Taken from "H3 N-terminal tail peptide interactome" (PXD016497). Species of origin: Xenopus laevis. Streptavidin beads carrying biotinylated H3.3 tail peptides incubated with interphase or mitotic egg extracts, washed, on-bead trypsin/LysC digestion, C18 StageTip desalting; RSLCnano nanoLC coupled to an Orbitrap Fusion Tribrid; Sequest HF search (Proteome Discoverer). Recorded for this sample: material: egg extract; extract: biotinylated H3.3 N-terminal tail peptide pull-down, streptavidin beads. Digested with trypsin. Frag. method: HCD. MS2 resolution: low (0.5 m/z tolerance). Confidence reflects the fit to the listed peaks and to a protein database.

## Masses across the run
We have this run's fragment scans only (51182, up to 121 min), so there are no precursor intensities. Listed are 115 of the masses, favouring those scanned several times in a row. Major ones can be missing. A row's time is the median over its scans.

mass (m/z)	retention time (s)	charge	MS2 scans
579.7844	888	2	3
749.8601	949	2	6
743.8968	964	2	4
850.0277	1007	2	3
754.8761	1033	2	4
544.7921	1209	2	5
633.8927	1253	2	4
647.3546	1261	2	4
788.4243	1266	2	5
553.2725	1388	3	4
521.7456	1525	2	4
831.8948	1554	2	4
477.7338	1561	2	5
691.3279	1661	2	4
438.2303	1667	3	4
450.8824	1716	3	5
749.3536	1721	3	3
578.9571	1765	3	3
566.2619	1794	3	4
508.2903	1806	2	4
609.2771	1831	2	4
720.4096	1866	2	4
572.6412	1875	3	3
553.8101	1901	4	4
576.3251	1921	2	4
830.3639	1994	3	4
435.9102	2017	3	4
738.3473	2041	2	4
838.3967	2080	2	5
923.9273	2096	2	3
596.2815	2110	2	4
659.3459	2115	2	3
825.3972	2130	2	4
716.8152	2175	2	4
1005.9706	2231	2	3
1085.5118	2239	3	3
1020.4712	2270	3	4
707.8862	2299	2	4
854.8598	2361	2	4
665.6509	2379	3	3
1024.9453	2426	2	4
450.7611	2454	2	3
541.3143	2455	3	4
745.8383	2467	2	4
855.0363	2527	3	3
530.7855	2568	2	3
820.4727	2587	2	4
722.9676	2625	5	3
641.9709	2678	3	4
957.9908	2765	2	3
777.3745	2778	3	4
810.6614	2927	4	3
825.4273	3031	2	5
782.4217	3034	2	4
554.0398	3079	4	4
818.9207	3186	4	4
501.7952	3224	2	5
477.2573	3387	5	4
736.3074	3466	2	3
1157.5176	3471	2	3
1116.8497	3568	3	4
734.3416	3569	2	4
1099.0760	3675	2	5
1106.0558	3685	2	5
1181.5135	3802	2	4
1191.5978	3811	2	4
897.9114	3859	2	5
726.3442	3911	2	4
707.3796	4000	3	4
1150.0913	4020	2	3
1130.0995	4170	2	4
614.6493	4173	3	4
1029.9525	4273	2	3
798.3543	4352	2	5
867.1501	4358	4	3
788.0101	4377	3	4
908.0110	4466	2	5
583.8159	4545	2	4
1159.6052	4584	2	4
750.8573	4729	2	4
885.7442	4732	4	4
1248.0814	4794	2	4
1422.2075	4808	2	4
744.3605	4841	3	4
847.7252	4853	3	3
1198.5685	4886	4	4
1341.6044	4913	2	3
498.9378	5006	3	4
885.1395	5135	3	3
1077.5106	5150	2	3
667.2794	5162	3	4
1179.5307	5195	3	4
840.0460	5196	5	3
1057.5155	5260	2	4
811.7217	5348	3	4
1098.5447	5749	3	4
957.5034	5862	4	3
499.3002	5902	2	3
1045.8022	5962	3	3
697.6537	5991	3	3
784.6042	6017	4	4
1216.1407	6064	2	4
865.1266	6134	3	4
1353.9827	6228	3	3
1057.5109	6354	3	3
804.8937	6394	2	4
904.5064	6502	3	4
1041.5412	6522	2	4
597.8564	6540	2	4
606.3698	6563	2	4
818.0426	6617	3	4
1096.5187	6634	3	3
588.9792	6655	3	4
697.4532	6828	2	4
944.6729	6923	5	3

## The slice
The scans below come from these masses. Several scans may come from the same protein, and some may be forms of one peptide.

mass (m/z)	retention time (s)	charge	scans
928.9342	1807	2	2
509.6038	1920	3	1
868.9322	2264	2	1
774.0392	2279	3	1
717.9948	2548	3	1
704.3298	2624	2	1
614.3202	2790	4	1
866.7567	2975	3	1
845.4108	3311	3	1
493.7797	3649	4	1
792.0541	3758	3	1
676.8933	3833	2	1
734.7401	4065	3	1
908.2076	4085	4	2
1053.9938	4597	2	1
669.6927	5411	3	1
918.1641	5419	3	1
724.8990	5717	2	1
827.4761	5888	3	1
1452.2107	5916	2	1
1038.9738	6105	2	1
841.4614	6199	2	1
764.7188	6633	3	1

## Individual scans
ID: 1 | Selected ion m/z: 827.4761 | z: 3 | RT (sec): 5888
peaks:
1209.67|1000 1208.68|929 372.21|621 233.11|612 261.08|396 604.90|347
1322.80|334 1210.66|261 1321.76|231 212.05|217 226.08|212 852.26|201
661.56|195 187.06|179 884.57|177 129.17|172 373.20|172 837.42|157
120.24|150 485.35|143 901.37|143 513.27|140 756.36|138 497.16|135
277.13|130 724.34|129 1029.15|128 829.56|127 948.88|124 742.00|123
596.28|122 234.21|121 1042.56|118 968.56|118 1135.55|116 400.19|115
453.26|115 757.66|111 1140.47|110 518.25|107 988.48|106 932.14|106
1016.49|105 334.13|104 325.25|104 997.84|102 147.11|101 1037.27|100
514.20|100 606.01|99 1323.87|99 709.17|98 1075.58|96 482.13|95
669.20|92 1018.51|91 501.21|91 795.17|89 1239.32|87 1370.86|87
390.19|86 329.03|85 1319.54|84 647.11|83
Best match: LFEGVTIADGGVLPNIQSALLPKK (confidence 0.99)
Matched peaks: 147.11 y1; 372.21 y3; 485.35 y4; 756.36 y7; 884.57 y8; 1208.68 y11; 604.90 y11^2+; 1321.76 y12; 661.56 y12^2+; 968.56 y19^2+; 261.08 b2; 390.19 b3; 1042.56 b11-H2O; 233.11 a2; 518.25 a5; 373.20 y3 isotope

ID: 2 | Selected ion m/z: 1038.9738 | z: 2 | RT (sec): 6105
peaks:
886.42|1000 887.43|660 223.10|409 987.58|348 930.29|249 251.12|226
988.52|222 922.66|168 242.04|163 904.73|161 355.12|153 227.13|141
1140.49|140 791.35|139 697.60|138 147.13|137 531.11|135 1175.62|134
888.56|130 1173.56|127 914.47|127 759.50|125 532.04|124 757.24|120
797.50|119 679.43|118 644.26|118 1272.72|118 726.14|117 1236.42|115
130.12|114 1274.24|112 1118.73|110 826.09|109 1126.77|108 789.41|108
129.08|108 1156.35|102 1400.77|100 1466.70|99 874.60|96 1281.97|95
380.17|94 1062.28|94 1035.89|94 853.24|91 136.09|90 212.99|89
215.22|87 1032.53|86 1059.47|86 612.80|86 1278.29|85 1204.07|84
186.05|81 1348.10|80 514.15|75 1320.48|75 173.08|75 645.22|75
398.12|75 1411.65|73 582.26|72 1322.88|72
Best match: [Acetyl]-ALQGDDDFWTPPSESELK (confidence 0.90)
Matched peaks: 147.13 y1; 789.41 y7; 886.42 y8; 987.58 y9; 1173.56 y10; 1320.48 y11; 227.13 b2; 355.12 b3; 757.24 b7; 129.08 y1-H2O; 130.12 y1-NH3; 887.43 y8 isotope; 988.52 y9 isotope

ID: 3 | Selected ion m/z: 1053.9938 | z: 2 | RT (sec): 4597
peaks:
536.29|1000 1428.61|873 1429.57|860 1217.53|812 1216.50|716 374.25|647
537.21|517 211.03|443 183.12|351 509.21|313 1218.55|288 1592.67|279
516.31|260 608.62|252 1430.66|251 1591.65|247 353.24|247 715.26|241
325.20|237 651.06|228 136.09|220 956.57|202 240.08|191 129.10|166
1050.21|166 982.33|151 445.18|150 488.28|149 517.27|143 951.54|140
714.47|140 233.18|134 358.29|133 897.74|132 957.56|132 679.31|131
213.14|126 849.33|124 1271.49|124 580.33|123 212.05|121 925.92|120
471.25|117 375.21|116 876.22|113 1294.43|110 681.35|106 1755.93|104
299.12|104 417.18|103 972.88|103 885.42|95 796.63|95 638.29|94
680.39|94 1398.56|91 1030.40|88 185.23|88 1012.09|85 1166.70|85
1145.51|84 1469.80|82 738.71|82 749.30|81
Best match: AAPLYYPDPYAAYDPTYR (confidence 0.99)
Matched peaks: 536.29 y4; 885.42 y7; 956.57 y8; 1216.50 y10; 1428.61 y12; 715.26 y12^2+; 1591.65 y13; 240.08 b3; 353.24 b4; 516.31 b5; 679.31 b6; 325.20 a4; 488.28 a5; 136.09 imm Y; 957.56 y8 isotope; 1429.57 y12 isotope; 1592.67 y13 isotope

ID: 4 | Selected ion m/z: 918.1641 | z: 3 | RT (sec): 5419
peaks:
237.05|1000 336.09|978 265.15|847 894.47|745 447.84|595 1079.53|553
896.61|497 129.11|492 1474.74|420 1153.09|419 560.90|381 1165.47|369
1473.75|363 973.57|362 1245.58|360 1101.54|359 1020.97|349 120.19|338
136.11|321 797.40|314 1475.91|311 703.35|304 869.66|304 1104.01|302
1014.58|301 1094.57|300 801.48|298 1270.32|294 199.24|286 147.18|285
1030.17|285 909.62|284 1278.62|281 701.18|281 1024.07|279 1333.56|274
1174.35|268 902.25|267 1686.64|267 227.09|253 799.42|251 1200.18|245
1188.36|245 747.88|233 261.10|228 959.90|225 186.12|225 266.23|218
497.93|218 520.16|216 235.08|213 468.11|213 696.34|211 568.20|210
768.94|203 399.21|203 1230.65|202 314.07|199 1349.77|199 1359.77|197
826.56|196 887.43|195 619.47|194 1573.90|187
Best match: TYALFVGDTVLVNEEGAATVLTNVKK (confidence 0.90)
Matched peaks: 147.18 y1; 801.48 y7; 973.57 y9; 1101.54 y11; 1230.65 y12; 1359.77 y13; 1473.75 y14; 1079.53 y21^2+; 1153.09 y22^2+; 768.94 y22^3+; 265.15 b2; 336.09 b3; 826.56 b15^2+; 129.11 y1-H2O; 1200.18 y23-H2O^2+; 237.05 a2; 120.19 imm F; 136.11 imm Y

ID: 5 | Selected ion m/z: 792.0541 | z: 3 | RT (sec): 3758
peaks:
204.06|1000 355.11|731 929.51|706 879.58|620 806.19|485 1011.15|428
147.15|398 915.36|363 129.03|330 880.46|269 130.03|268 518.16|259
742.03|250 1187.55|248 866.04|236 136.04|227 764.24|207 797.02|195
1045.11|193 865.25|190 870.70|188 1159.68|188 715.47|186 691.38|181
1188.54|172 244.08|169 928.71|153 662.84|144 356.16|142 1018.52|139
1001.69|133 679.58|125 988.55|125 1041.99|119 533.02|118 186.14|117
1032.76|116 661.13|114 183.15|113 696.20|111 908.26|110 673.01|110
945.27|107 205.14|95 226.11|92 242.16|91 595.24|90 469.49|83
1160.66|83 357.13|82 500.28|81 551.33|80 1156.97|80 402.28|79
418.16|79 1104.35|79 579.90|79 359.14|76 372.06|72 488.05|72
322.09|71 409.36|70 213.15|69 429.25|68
Best match: RTELFVAAEGIHTGQFVYC[Trioxidation]GK (confidence 0.75)
Matched peaks: 147.15 y1; 204.06 y2; 355.11 y3; 518.16 y4; 764.24 y6; 679.58 y12^2+; 500.28 b4; 409.36 b7^2+; 662.84 b12^2+; 742.03 b14^2+; 806.19 b15^2+; 879.58 b16^2+; 186.14 y2-H2O; 797.02 b15-H2O^2+; 1001.69 b18-H2O^2+; 359.14 a3; 129.03 a1 or y1-H2O; 1187.55 y10 or b11; 136.04 imm Y; 356.16 y3 isotope

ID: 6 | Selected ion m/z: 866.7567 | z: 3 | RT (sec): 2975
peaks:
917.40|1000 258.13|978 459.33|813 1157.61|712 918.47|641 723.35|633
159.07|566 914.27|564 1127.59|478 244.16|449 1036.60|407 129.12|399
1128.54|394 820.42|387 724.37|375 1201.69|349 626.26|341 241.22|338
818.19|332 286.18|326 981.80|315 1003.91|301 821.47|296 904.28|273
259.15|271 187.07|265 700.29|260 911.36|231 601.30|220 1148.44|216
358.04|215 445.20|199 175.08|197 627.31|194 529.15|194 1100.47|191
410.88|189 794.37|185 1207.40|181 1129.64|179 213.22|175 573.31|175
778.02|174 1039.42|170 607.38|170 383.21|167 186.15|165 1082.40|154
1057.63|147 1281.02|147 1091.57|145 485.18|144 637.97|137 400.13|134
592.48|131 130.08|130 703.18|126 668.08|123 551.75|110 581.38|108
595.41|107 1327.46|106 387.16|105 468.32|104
Best match: WVNQDEPEEESKPLPPPPPGMPK (confidence 0.90)
Matched peaks: 244.16 y2; 529.15 y5; 626.26 y6; 723.35 y7; 820.42 y8; 410.88 y8^2+; 917.40 y9; 459.33 y9^2+; 1127.59 y11; 914.27 y17^2+; 1100.47 y20^2+; 286.18 b2; 400.13 b3; 129.12 y1-H2O; 383.21 b3-NH3; 258.13 a2; 159.07 imm W; 724.37 y7 isotope; 918.47 y9 isotope; 1128.54 y11 isotope

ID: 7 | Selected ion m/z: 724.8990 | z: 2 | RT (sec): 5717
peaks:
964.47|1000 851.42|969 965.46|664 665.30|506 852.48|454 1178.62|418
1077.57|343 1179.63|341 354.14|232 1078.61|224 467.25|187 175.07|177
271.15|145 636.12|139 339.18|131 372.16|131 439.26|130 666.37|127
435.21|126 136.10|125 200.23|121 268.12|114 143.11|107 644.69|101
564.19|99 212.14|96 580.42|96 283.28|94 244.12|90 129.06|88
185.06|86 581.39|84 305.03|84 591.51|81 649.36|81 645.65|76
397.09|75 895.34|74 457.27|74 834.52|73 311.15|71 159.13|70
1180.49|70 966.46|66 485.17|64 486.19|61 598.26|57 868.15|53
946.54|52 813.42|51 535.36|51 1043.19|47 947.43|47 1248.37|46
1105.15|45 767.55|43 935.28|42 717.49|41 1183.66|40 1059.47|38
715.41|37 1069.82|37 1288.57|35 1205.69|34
Best match: AAQTLLWTELFR (confidence 0.99)
Matched peaks: 175.07 y1; 435.21 y3; 564.19 y4; 665.30 y5; 851.42 y6; 964.47 y7; 1077.57 y8; 1178.62 y9; 143.11 b2; 271.15 b3; 372.16 b4; 485.17 b5; 598.26 b6; 305.03 y2-NH3; 834.52 y6-NH3; 946.54 y7-H2O; 1059.47 y8-H2O; 354.14 b4-H2O; 467.25 b5-H2O; 457.27 a5; 159.13 imm W; 666.37 y5 isotope; 852.48 y6 isotope; 965.46 y7 isotope; 1078.61 y8 isotope; 1179.63 y9 isotope

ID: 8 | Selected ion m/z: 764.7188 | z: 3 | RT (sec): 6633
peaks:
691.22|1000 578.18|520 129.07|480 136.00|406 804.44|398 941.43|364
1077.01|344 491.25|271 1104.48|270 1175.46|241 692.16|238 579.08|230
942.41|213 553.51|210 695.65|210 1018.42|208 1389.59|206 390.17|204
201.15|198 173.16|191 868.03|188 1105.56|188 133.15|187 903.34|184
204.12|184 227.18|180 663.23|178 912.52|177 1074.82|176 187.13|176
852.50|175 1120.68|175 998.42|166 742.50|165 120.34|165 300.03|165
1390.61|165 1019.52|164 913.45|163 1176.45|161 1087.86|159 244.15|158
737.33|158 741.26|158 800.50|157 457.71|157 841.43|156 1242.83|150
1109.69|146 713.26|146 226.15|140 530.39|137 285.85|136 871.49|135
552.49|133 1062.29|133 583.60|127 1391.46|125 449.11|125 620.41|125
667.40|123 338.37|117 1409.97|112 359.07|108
Best match: AEFEVHEVYAVDVLISTGEGK (confidence 0.99)
Matched peaks: 204.12 y2; 390.17 y4; 491.25 y5; 578.18 y6; 691.22 y7; 804.44 y8; 903.34 y9; 1018.42 y10; 741.26 y20^3+; 201.15 b2; 713.26 b6; 941.43 b8; 1104.48 b9; 1175.46 b10; 1389.59 b12; 129.07 y1-H2O; 187.13 y2-NH3; 667.40 y13-H2O^2+; 136.00 imm Y; 579.08 y6 isotope; 692.16 y7 isotope; 942.41 b8 isotope; 1019.52 y10 isotope; 1105.56 b9 isotope; 1176.45 b10 isotope; 1390.61 b12 isotope

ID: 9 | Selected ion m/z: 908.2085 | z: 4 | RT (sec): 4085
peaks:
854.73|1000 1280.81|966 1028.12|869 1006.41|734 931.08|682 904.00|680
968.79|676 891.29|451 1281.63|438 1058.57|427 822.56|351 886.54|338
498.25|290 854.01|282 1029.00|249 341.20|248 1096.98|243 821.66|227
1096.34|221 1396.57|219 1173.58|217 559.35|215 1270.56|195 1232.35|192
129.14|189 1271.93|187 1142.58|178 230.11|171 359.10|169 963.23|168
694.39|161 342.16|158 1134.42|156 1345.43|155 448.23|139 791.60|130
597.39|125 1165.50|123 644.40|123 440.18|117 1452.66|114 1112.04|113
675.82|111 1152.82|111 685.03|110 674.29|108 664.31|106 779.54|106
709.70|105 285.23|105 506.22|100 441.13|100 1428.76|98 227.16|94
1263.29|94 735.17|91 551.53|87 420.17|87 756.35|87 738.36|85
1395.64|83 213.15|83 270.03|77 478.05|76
Best match: QTEVGVLLTEPGTLHPADEPRTDGGGAAADN[Deamidated]GITIR (confidence 0.95)
Matched peaks: 559.35 y5; 674.29 y6; 1173.58 y13; 886.54 y18^2+; 1028.12 y21^2+; 1096.98 y22^2+; 1232.35 y25^2+; 1280.81 y26^2+; 1345.43 y27^2+; 1395.64 y28^2+; 931.08 y28^3+; 1452.66 y29^2+; 968.79 y29^3+; 1006.41 y30^3+; 1058.57 y32^3+; 1134.42 y34^3+; 230.11 b2; 359.10 b3; 270.03 y2-H2O; 1270.56 y14-H2O; 213.15 b2-NH3; 341.20 b3-H2O; 440.18 b4-H2O; 498.25 b5-NH3; 1112.04 b21-H2O^2+; 1152.82 b35^3+ or y23^2+; 904.00 prec-H2O^4+

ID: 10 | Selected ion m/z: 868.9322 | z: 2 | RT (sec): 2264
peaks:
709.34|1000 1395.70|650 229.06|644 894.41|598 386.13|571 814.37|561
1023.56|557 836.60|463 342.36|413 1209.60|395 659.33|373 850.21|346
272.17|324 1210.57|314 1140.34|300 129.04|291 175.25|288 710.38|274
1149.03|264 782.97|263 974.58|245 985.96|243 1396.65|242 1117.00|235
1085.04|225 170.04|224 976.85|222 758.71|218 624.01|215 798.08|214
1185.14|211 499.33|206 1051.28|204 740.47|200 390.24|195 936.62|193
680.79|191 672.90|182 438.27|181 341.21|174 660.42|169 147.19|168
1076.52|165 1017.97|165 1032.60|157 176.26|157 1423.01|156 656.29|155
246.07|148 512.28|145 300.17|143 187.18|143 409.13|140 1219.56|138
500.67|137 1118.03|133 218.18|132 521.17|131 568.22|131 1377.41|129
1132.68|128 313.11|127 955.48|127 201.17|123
Best match: NNIGEGEEGQPLINPR (confidence 0.99)
Matched peaks: 175.25 y1; 272.17 y2; 386.13 y3; 499.33 y4; 709.34 y6; 894.41 y8; 1023.56 y9; 512.28 y9^2+; 1209.60 y11; 1395.70 y13; 229.06 b2; 342.36 b3; 568.22 b6-NH3; 201.17 a2; 710.38 y6 isotope; 1210.57 y11 isotope; 1396.65 y13 isotope

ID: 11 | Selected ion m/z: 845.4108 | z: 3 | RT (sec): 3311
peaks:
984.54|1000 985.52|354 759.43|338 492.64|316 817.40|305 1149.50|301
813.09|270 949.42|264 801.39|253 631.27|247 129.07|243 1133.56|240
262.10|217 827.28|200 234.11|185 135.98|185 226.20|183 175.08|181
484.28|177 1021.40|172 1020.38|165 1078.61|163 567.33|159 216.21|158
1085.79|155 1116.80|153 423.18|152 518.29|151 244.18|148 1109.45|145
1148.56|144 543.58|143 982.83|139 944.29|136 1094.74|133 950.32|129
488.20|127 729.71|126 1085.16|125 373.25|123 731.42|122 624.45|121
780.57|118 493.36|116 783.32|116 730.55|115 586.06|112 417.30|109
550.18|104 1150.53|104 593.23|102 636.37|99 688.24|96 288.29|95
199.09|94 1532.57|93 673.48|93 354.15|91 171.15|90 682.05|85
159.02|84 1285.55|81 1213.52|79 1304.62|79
Best match: NFYEEHEAITSQTPQQITELR (confidence 0.99)
Matched peaks: 175.08 y1; 288.29 y2; 417.30 y3; 518.29 y4; 631.27 y5; 759.43 y6; 984.54 y8; 492.64 y8^2+; 543.58 y9^2+; 1213.52 y10; 262.10 b2; 949.42 b7; 1020.38 b8; 1133.56 b9; 567.33 b9^2+; 244.18 b2-H2O; 1304.62 b11-NH3; 234.11 a2; 135.98 imm Y; 950.32 b7 isotope; 985.52 y8 isotope

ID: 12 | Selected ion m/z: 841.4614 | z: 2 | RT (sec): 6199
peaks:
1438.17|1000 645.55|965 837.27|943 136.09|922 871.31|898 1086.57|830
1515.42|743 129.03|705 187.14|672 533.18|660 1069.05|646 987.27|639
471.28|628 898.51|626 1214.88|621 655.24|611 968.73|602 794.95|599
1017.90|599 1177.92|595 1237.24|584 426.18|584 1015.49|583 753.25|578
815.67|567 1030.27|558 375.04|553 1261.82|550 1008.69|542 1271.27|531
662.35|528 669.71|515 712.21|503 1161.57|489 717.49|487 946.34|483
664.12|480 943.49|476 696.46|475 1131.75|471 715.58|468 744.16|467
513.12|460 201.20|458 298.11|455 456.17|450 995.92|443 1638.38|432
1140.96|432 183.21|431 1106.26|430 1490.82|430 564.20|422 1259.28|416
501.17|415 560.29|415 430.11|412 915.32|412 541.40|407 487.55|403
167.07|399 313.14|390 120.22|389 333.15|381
Best match: no reliable match

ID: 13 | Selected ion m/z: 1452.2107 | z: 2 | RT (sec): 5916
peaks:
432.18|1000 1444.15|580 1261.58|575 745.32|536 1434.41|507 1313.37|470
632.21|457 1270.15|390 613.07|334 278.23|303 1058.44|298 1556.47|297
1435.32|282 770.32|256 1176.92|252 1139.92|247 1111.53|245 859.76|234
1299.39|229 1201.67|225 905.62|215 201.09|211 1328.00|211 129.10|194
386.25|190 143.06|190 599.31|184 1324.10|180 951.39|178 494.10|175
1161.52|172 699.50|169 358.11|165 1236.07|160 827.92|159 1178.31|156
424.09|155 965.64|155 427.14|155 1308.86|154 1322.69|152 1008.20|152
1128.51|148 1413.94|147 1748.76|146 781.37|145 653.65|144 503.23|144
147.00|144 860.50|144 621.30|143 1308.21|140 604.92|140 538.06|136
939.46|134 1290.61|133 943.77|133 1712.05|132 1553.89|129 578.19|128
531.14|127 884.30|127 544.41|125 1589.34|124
Best match: no reliable match

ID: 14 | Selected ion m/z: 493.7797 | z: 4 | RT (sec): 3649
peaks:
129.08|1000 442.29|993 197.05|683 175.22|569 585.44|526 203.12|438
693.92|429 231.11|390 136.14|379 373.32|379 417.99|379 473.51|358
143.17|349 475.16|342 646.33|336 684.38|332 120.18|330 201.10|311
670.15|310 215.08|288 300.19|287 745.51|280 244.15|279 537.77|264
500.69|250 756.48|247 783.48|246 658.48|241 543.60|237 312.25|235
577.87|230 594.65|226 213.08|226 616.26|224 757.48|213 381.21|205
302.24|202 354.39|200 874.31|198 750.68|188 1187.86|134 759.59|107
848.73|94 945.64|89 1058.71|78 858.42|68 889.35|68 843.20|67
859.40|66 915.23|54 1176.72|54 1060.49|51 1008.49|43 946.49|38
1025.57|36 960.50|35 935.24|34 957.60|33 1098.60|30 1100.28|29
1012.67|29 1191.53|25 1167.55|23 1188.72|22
Best match: ELTEIAKELSLEKDVVR (confidence 0.98)
Matched peaks: 175.22 y1; 373.32 y3; 616.26 y5; 745.51 y6; 858.42 y7; 945.64 y8; 473.51 y8^2+; 1058.71 y9; 1187.86 y10; 594.65 y10^2+; 658.48 y11^2+; 693.92 y12^2+; 750.68 y13^2+; 670.15 b12-H2O^2+; 215.08 a2; 946.49 y8 isotope; 1188.72 y10 isotope

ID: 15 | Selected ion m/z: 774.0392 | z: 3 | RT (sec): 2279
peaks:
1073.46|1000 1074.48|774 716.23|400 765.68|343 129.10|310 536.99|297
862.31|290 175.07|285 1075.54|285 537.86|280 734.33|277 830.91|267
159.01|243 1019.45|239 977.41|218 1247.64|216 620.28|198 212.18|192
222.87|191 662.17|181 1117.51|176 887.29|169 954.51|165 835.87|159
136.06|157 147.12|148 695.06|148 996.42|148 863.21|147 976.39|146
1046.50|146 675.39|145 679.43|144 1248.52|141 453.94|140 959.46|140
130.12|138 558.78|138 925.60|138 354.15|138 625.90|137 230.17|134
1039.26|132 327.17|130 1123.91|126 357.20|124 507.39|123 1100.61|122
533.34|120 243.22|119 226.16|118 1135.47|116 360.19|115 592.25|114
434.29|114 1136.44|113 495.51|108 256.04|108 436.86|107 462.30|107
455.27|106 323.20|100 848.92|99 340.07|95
Best match: SAAPNDKFSESLPNQNSVMQR (confidence 0.99)
Matched peaks: 175.07 y1; 434.29 y3; 533.34 y4; 620.28 y5; 734.33 y6; 862.31 y7; 976.39 y8; 1073.46 y9; 1046.50 y18^2+; 159.01 b2; 230.17 b3; 327.17 b4; 1247.64 b12; 558.78 b11-H2O^2+; 863.21 y7 isotope; 1074.48 y9 isotope; 1248.52 b12 isotope

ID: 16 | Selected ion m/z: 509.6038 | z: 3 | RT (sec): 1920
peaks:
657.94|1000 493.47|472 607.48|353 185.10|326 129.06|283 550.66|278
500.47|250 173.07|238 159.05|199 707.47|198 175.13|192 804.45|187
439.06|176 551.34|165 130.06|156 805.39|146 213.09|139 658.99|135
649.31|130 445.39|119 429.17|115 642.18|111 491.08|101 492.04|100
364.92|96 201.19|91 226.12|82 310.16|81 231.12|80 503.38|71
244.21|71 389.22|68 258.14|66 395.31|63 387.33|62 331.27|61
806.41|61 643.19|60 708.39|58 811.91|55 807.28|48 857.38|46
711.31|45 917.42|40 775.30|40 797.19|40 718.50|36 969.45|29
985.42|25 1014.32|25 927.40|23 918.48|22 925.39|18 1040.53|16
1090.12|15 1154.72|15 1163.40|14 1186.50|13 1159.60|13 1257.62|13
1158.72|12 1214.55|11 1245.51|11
Best match: [Acetyl]-AVTLDKEAYYRR (confidence 0.99)
Matched peaks: 175.13 y1; 331.27 y2; 364.92 y5^2+; 857.38 y6; 429.17 y6^2+; 985.42 y7; 493.47 y7^2+; 550.66 y8^2+; 607.48 y9^2+; 657.94 y10^2+; 439.06 y10^3+; 707.47 y11^2+; 213.09 b2; 711.31 y5-NH3; 185.10 a2; 649.31 y10-NH3^2+ or y10-H2O^2+

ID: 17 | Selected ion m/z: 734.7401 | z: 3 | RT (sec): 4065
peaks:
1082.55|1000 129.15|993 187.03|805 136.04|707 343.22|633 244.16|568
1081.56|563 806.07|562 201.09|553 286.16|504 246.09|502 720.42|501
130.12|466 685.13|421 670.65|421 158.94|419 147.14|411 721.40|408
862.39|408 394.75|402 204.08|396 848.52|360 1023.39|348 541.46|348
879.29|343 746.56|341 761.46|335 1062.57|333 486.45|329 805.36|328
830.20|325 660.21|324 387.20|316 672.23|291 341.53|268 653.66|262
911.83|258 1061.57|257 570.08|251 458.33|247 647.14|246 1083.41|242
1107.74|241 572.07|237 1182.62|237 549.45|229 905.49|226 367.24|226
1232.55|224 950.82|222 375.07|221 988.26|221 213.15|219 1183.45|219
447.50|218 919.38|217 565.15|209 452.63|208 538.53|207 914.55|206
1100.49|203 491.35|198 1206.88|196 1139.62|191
Best match: RVALGYTQGDIGHALGILYGK (confidence 0.95)
Matched peaks: 147.14 y1; 204.08 y2; 367.24 y3; 486.45 y9^2+; 1023.39 y20^2+; 660.21 b6; 761.46 b7; 1061.57 b10; 685.13 b13^2+; 720.42 b14^2+; 805.36 b16^2+; 862.39 b17^2+; 129.15 a1 or y1-H2O; 136.04 imm Y

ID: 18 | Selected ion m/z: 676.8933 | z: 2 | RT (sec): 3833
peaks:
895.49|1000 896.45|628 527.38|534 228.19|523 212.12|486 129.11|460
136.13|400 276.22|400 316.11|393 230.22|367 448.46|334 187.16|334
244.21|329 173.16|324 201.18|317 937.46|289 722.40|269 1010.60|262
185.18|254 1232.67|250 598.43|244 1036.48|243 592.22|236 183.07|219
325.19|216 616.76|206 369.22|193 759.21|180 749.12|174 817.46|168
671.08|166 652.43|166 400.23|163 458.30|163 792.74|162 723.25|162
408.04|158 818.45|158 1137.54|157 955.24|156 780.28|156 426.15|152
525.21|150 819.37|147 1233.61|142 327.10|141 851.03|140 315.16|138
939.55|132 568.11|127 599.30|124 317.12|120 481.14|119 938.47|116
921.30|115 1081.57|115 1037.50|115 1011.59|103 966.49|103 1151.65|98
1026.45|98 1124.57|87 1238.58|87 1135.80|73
Best match: AASLDPSLAPLVAK (confidence 0.99)
Matched peaks: 527.38 y5; 598.43 y6; 895.49 y9; 448.46 y9^2+; 1010.60 y10; 230.22 b3; 458.30 b5; 1036.48 b11; 1135.80 b12; 129.11 y1-H2O; 201.18 y2-NH3; 212.12 b3-H2O; 325.19 b4-H2O; 315.16 a4; 599.30 y6 isotope; 896.45 y9 isotope; 1011.59 y10 isotope; 1037.50 b11 isotope

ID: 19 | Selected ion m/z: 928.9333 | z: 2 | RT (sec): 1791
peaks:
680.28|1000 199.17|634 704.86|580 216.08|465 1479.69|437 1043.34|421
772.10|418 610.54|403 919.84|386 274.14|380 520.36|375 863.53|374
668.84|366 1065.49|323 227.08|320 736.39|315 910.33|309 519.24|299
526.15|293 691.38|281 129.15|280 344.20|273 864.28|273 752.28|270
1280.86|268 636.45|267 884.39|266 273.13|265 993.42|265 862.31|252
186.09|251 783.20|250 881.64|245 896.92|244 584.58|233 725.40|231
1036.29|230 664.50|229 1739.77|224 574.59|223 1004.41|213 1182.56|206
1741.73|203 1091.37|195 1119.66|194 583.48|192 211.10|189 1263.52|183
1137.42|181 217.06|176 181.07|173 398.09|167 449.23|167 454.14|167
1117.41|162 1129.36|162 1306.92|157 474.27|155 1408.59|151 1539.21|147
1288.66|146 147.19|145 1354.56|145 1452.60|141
Best match: no peptide assigned

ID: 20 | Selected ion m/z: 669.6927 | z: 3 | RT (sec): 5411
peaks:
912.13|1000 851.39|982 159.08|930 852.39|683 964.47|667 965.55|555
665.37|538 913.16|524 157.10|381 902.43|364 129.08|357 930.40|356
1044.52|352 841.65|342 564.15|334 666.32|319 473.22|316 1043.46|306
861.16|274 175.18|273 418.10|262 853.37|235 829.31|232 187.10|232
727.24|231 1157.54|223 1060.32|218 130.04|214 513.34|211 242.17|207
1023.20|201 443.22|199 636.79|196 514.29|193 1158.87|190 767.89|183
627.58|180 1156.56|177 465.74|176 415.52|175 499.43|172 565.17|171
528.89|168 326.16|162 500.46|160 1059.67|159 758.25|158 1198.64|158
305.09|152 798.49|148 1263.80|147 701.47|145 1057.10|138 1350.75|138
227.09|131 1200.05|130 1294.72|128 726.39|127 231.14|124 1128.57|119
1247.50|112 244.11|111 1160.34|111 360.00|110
Relative to scan 7, the neutral mass is about 558.27 Da heavier. Recurring here: scan 7's y1, y4, y5, y6 and y7. Shifted by that mass: scan 7's b3 to 829.31 (b8 here), b4 to 930.40 (b9 here), b5 to 1043.46 (b10 here), b6 to 1156.56 (b11 here).
Best match: SVTDRAAQTLLWTELFR (confidence 0.99)
Matched peaks: 175.18 y1; 564.15 y4; 665.37 y5; 851.39 y6; 964.47 y7; 187.10 b2; 829.31 b8; 415.52 b8^2+; 930.40 b9; 465.74 b9^2+; 1043.46 b10; 1156.56 b11; 157.10 y1-H2O; 305.09 y2-NH3; 513.34 b10-H2O^2+; 159.08 imm W; 852.39 y6 isotope

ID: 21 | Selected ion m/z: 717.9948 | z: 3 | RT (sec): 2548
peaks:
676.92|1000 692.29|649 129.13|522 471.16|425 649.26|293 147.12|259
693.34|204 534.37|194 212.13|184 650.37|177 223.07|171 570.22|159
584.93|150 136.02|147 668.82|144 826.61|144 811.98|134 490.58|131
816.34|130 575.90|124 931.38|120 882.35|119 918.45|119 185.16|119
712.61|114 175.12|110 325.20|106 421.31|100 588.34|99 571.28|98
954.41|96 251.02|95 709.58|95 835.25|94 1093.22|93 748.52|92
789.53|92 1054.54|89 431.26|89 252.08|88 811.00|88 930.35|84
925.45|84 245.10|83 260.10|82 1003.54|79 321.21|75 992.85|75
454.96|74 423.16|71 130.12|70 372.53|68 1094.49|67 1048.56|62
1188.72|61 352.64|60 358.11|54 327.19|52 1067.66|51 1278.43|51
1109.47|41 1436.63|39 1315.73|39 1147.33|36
Best match: KYEDIC[Trioxidation]PSTHNMDVPNIK (confidence 0.90)
Matched peaks: 147.12 y1; 260.10 y2; 471.16 y4; 570.22 y5; 816.34 y7; 930.35 y8; 1067.66 y9; 584.93 y10^2+; 676.92 y12^2+; 931.38 y16^2+; 421.31 b3; 649.26 b5; 325.20 b5^2+; 668.82 b11^2+; 129.13 y1-H2O; 575.90 y10-H2O^2+; 534.37 y9^2+ or b9-H2O^2+; 136.02 imm Y

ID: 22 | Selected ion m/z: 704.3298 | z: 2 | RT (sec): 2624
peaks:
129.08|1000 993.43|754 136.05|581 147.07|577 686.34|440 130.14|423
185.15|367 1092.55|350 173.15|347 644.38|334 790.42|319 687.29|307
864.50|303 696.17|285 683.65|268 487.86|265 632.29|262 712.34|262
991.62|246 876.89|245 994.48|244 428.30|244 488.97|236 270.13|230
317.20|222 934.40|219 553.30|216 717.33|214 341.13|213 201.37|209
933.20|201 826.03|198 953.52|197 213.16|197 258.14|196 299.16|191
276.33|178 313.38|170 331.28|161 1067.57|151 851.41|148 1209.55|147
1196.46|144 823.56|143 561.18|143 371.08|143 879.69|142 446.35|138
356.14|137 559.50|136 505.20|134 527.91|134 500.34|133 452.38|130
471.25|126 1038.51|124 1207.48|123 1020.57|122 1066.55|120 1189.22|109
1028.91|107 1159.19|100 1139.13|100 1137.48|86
Best match: none found

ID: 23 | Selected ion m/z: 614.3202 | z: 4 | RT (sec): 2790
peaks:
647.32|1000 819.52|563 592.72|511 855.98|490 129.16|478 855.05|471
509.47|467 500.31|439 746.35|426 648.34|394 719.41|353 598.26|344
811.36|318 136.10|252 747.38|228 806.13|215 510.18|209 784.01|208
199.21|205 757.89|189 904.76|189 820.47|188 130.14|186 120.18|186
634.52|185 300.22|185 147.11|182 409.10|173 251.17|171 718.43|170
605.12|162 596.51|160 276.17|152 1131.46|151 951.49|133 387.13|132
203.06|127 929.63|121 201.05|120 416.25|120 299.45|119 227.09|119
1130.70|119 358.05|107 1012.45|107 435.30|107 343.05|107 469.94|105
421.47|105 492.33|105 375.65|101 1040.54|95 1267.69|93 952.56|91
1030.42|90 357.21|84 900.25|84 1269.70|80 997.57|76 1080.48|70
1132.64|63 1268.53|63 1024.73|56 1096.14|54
Best match: RTELFVAAEGIHTGQFVYCGKK (confidence 0.99)
Matched peaks: 147.11 y1; 435.30 y4; 598.26 y5; 1130.70 y10; 1267.69 y11; 634.52 y11^2+; 719.41 y13^2+; 784.01 y14^2+; 819.52 y15^2+; 855.05 y16^2+; 904.76 y17^2+; 387.13 b3; 500.31 b4; 647.32 b5; 746.35 b6; 509.47 b9^2+; 806.13 b15^2+; 1012.45 y9-NH3; 718.43 a6; 129.16 a1 or y1-H2O; 120.18 imm F; 136.10 imm Y; 648.34 b5 isotope; 747.38 b6 isotope; 1268.53 y11 isotope

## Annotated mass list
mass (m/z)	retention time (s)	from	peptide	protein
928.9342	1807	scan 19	not assigned	-
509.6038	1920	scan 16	[Acetyl]-AVTLDKEAYYRR	supt16h
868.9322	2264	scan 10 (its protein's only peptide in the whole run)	NNIGEGEEGQPLINPR	rnf146.L (rests on one peptide)
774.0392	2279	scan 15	SAAPNDKFSESLPNQNSVMQR	sec16a.L
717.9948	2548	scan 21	KYEDIC[Trioxidation]PSTHNMDVPNIK	eif5a.L
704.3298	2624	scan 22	not assigned	-
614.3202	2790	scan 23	RTELFVAAEGIHTGQFVYCGKK	rpl8
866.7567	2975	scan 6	WVNQDEPEEESKPLPPPPPGMPK	sec16a.L
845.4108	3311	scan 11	NFYEEHEAITSQTPQQITELR	ddx42
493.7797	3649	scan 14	ELTEIAKELSLEKDVVR	pou5f1.3
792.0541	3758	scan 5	RTELFVAAEGIHTGQFVYC[Trioxidation]GK (uncertain)	rpl8, if the peptide is right
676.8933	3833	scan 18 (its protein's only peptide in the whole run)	AASLDPSLAPLVAK	aip.L (rests on one peptide)
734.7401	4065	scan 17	RVALGYTQGDIGHALGILYGK	pou5f1.3
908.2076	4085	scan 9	QTEVGVLLTEPGTLHPADEPRTDGGGAAADN[Deamidated]GITIR	fam98a.L
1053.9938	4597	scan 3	AAPLYYPDPYAAYDPTYR	sec16a.L
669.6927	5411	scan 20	SVTDRAAQTLLWTELFR	ndufs8.L
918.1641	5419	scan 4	TYALFVGDTVLVNEEGAATVLTNVKK	supt16h
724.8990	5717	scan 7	AAQTLLWTELFR	ndufs8.L
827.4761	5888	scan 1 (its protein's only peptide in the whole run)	LFEGVTIADGGVLPNIQSALLPKK	h2ac1.S (rests on one peptide)
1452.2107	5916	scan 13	not assigned	-
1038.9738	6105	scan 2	[Acetyl]-ALQGDDDFWTPPSESELK	znrd2.S
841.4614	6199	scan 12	not assigned	-
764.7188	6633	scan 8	AEFEVHEVYAVDVLISTGEGK	Pa2g4

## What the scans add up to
- Scans 3, 6 and 15: 3 peptides of Protein transport protein sec16 (sec16a.L, A0A8J0TIW6). These scans cover residues 862-882, 1141-1158 and 2127-2149 of its 2345 residues.
- Scans 4 and 16: 2 peptides of FACT complex subunit SPT16 (supt16h, Q9W603). These scans cover residues 2-13 and 399-424 of its 1035 residues.
- Scans 7 and 20: 2 peptides of NADH dehydrogenase [ubiquinone] iron-sulfur protein 8, mitochondrial (ndufs8.L, Q66KT2). These scans cover residues 47-63 of its 207 residues.
- Scans 14 and 17: 2 peptides of POU domain, class 5, transcription factor 1.3 (pou5f1.3, Q91989). These scans cover residues 221-241 and 325-341 of its 426 residues.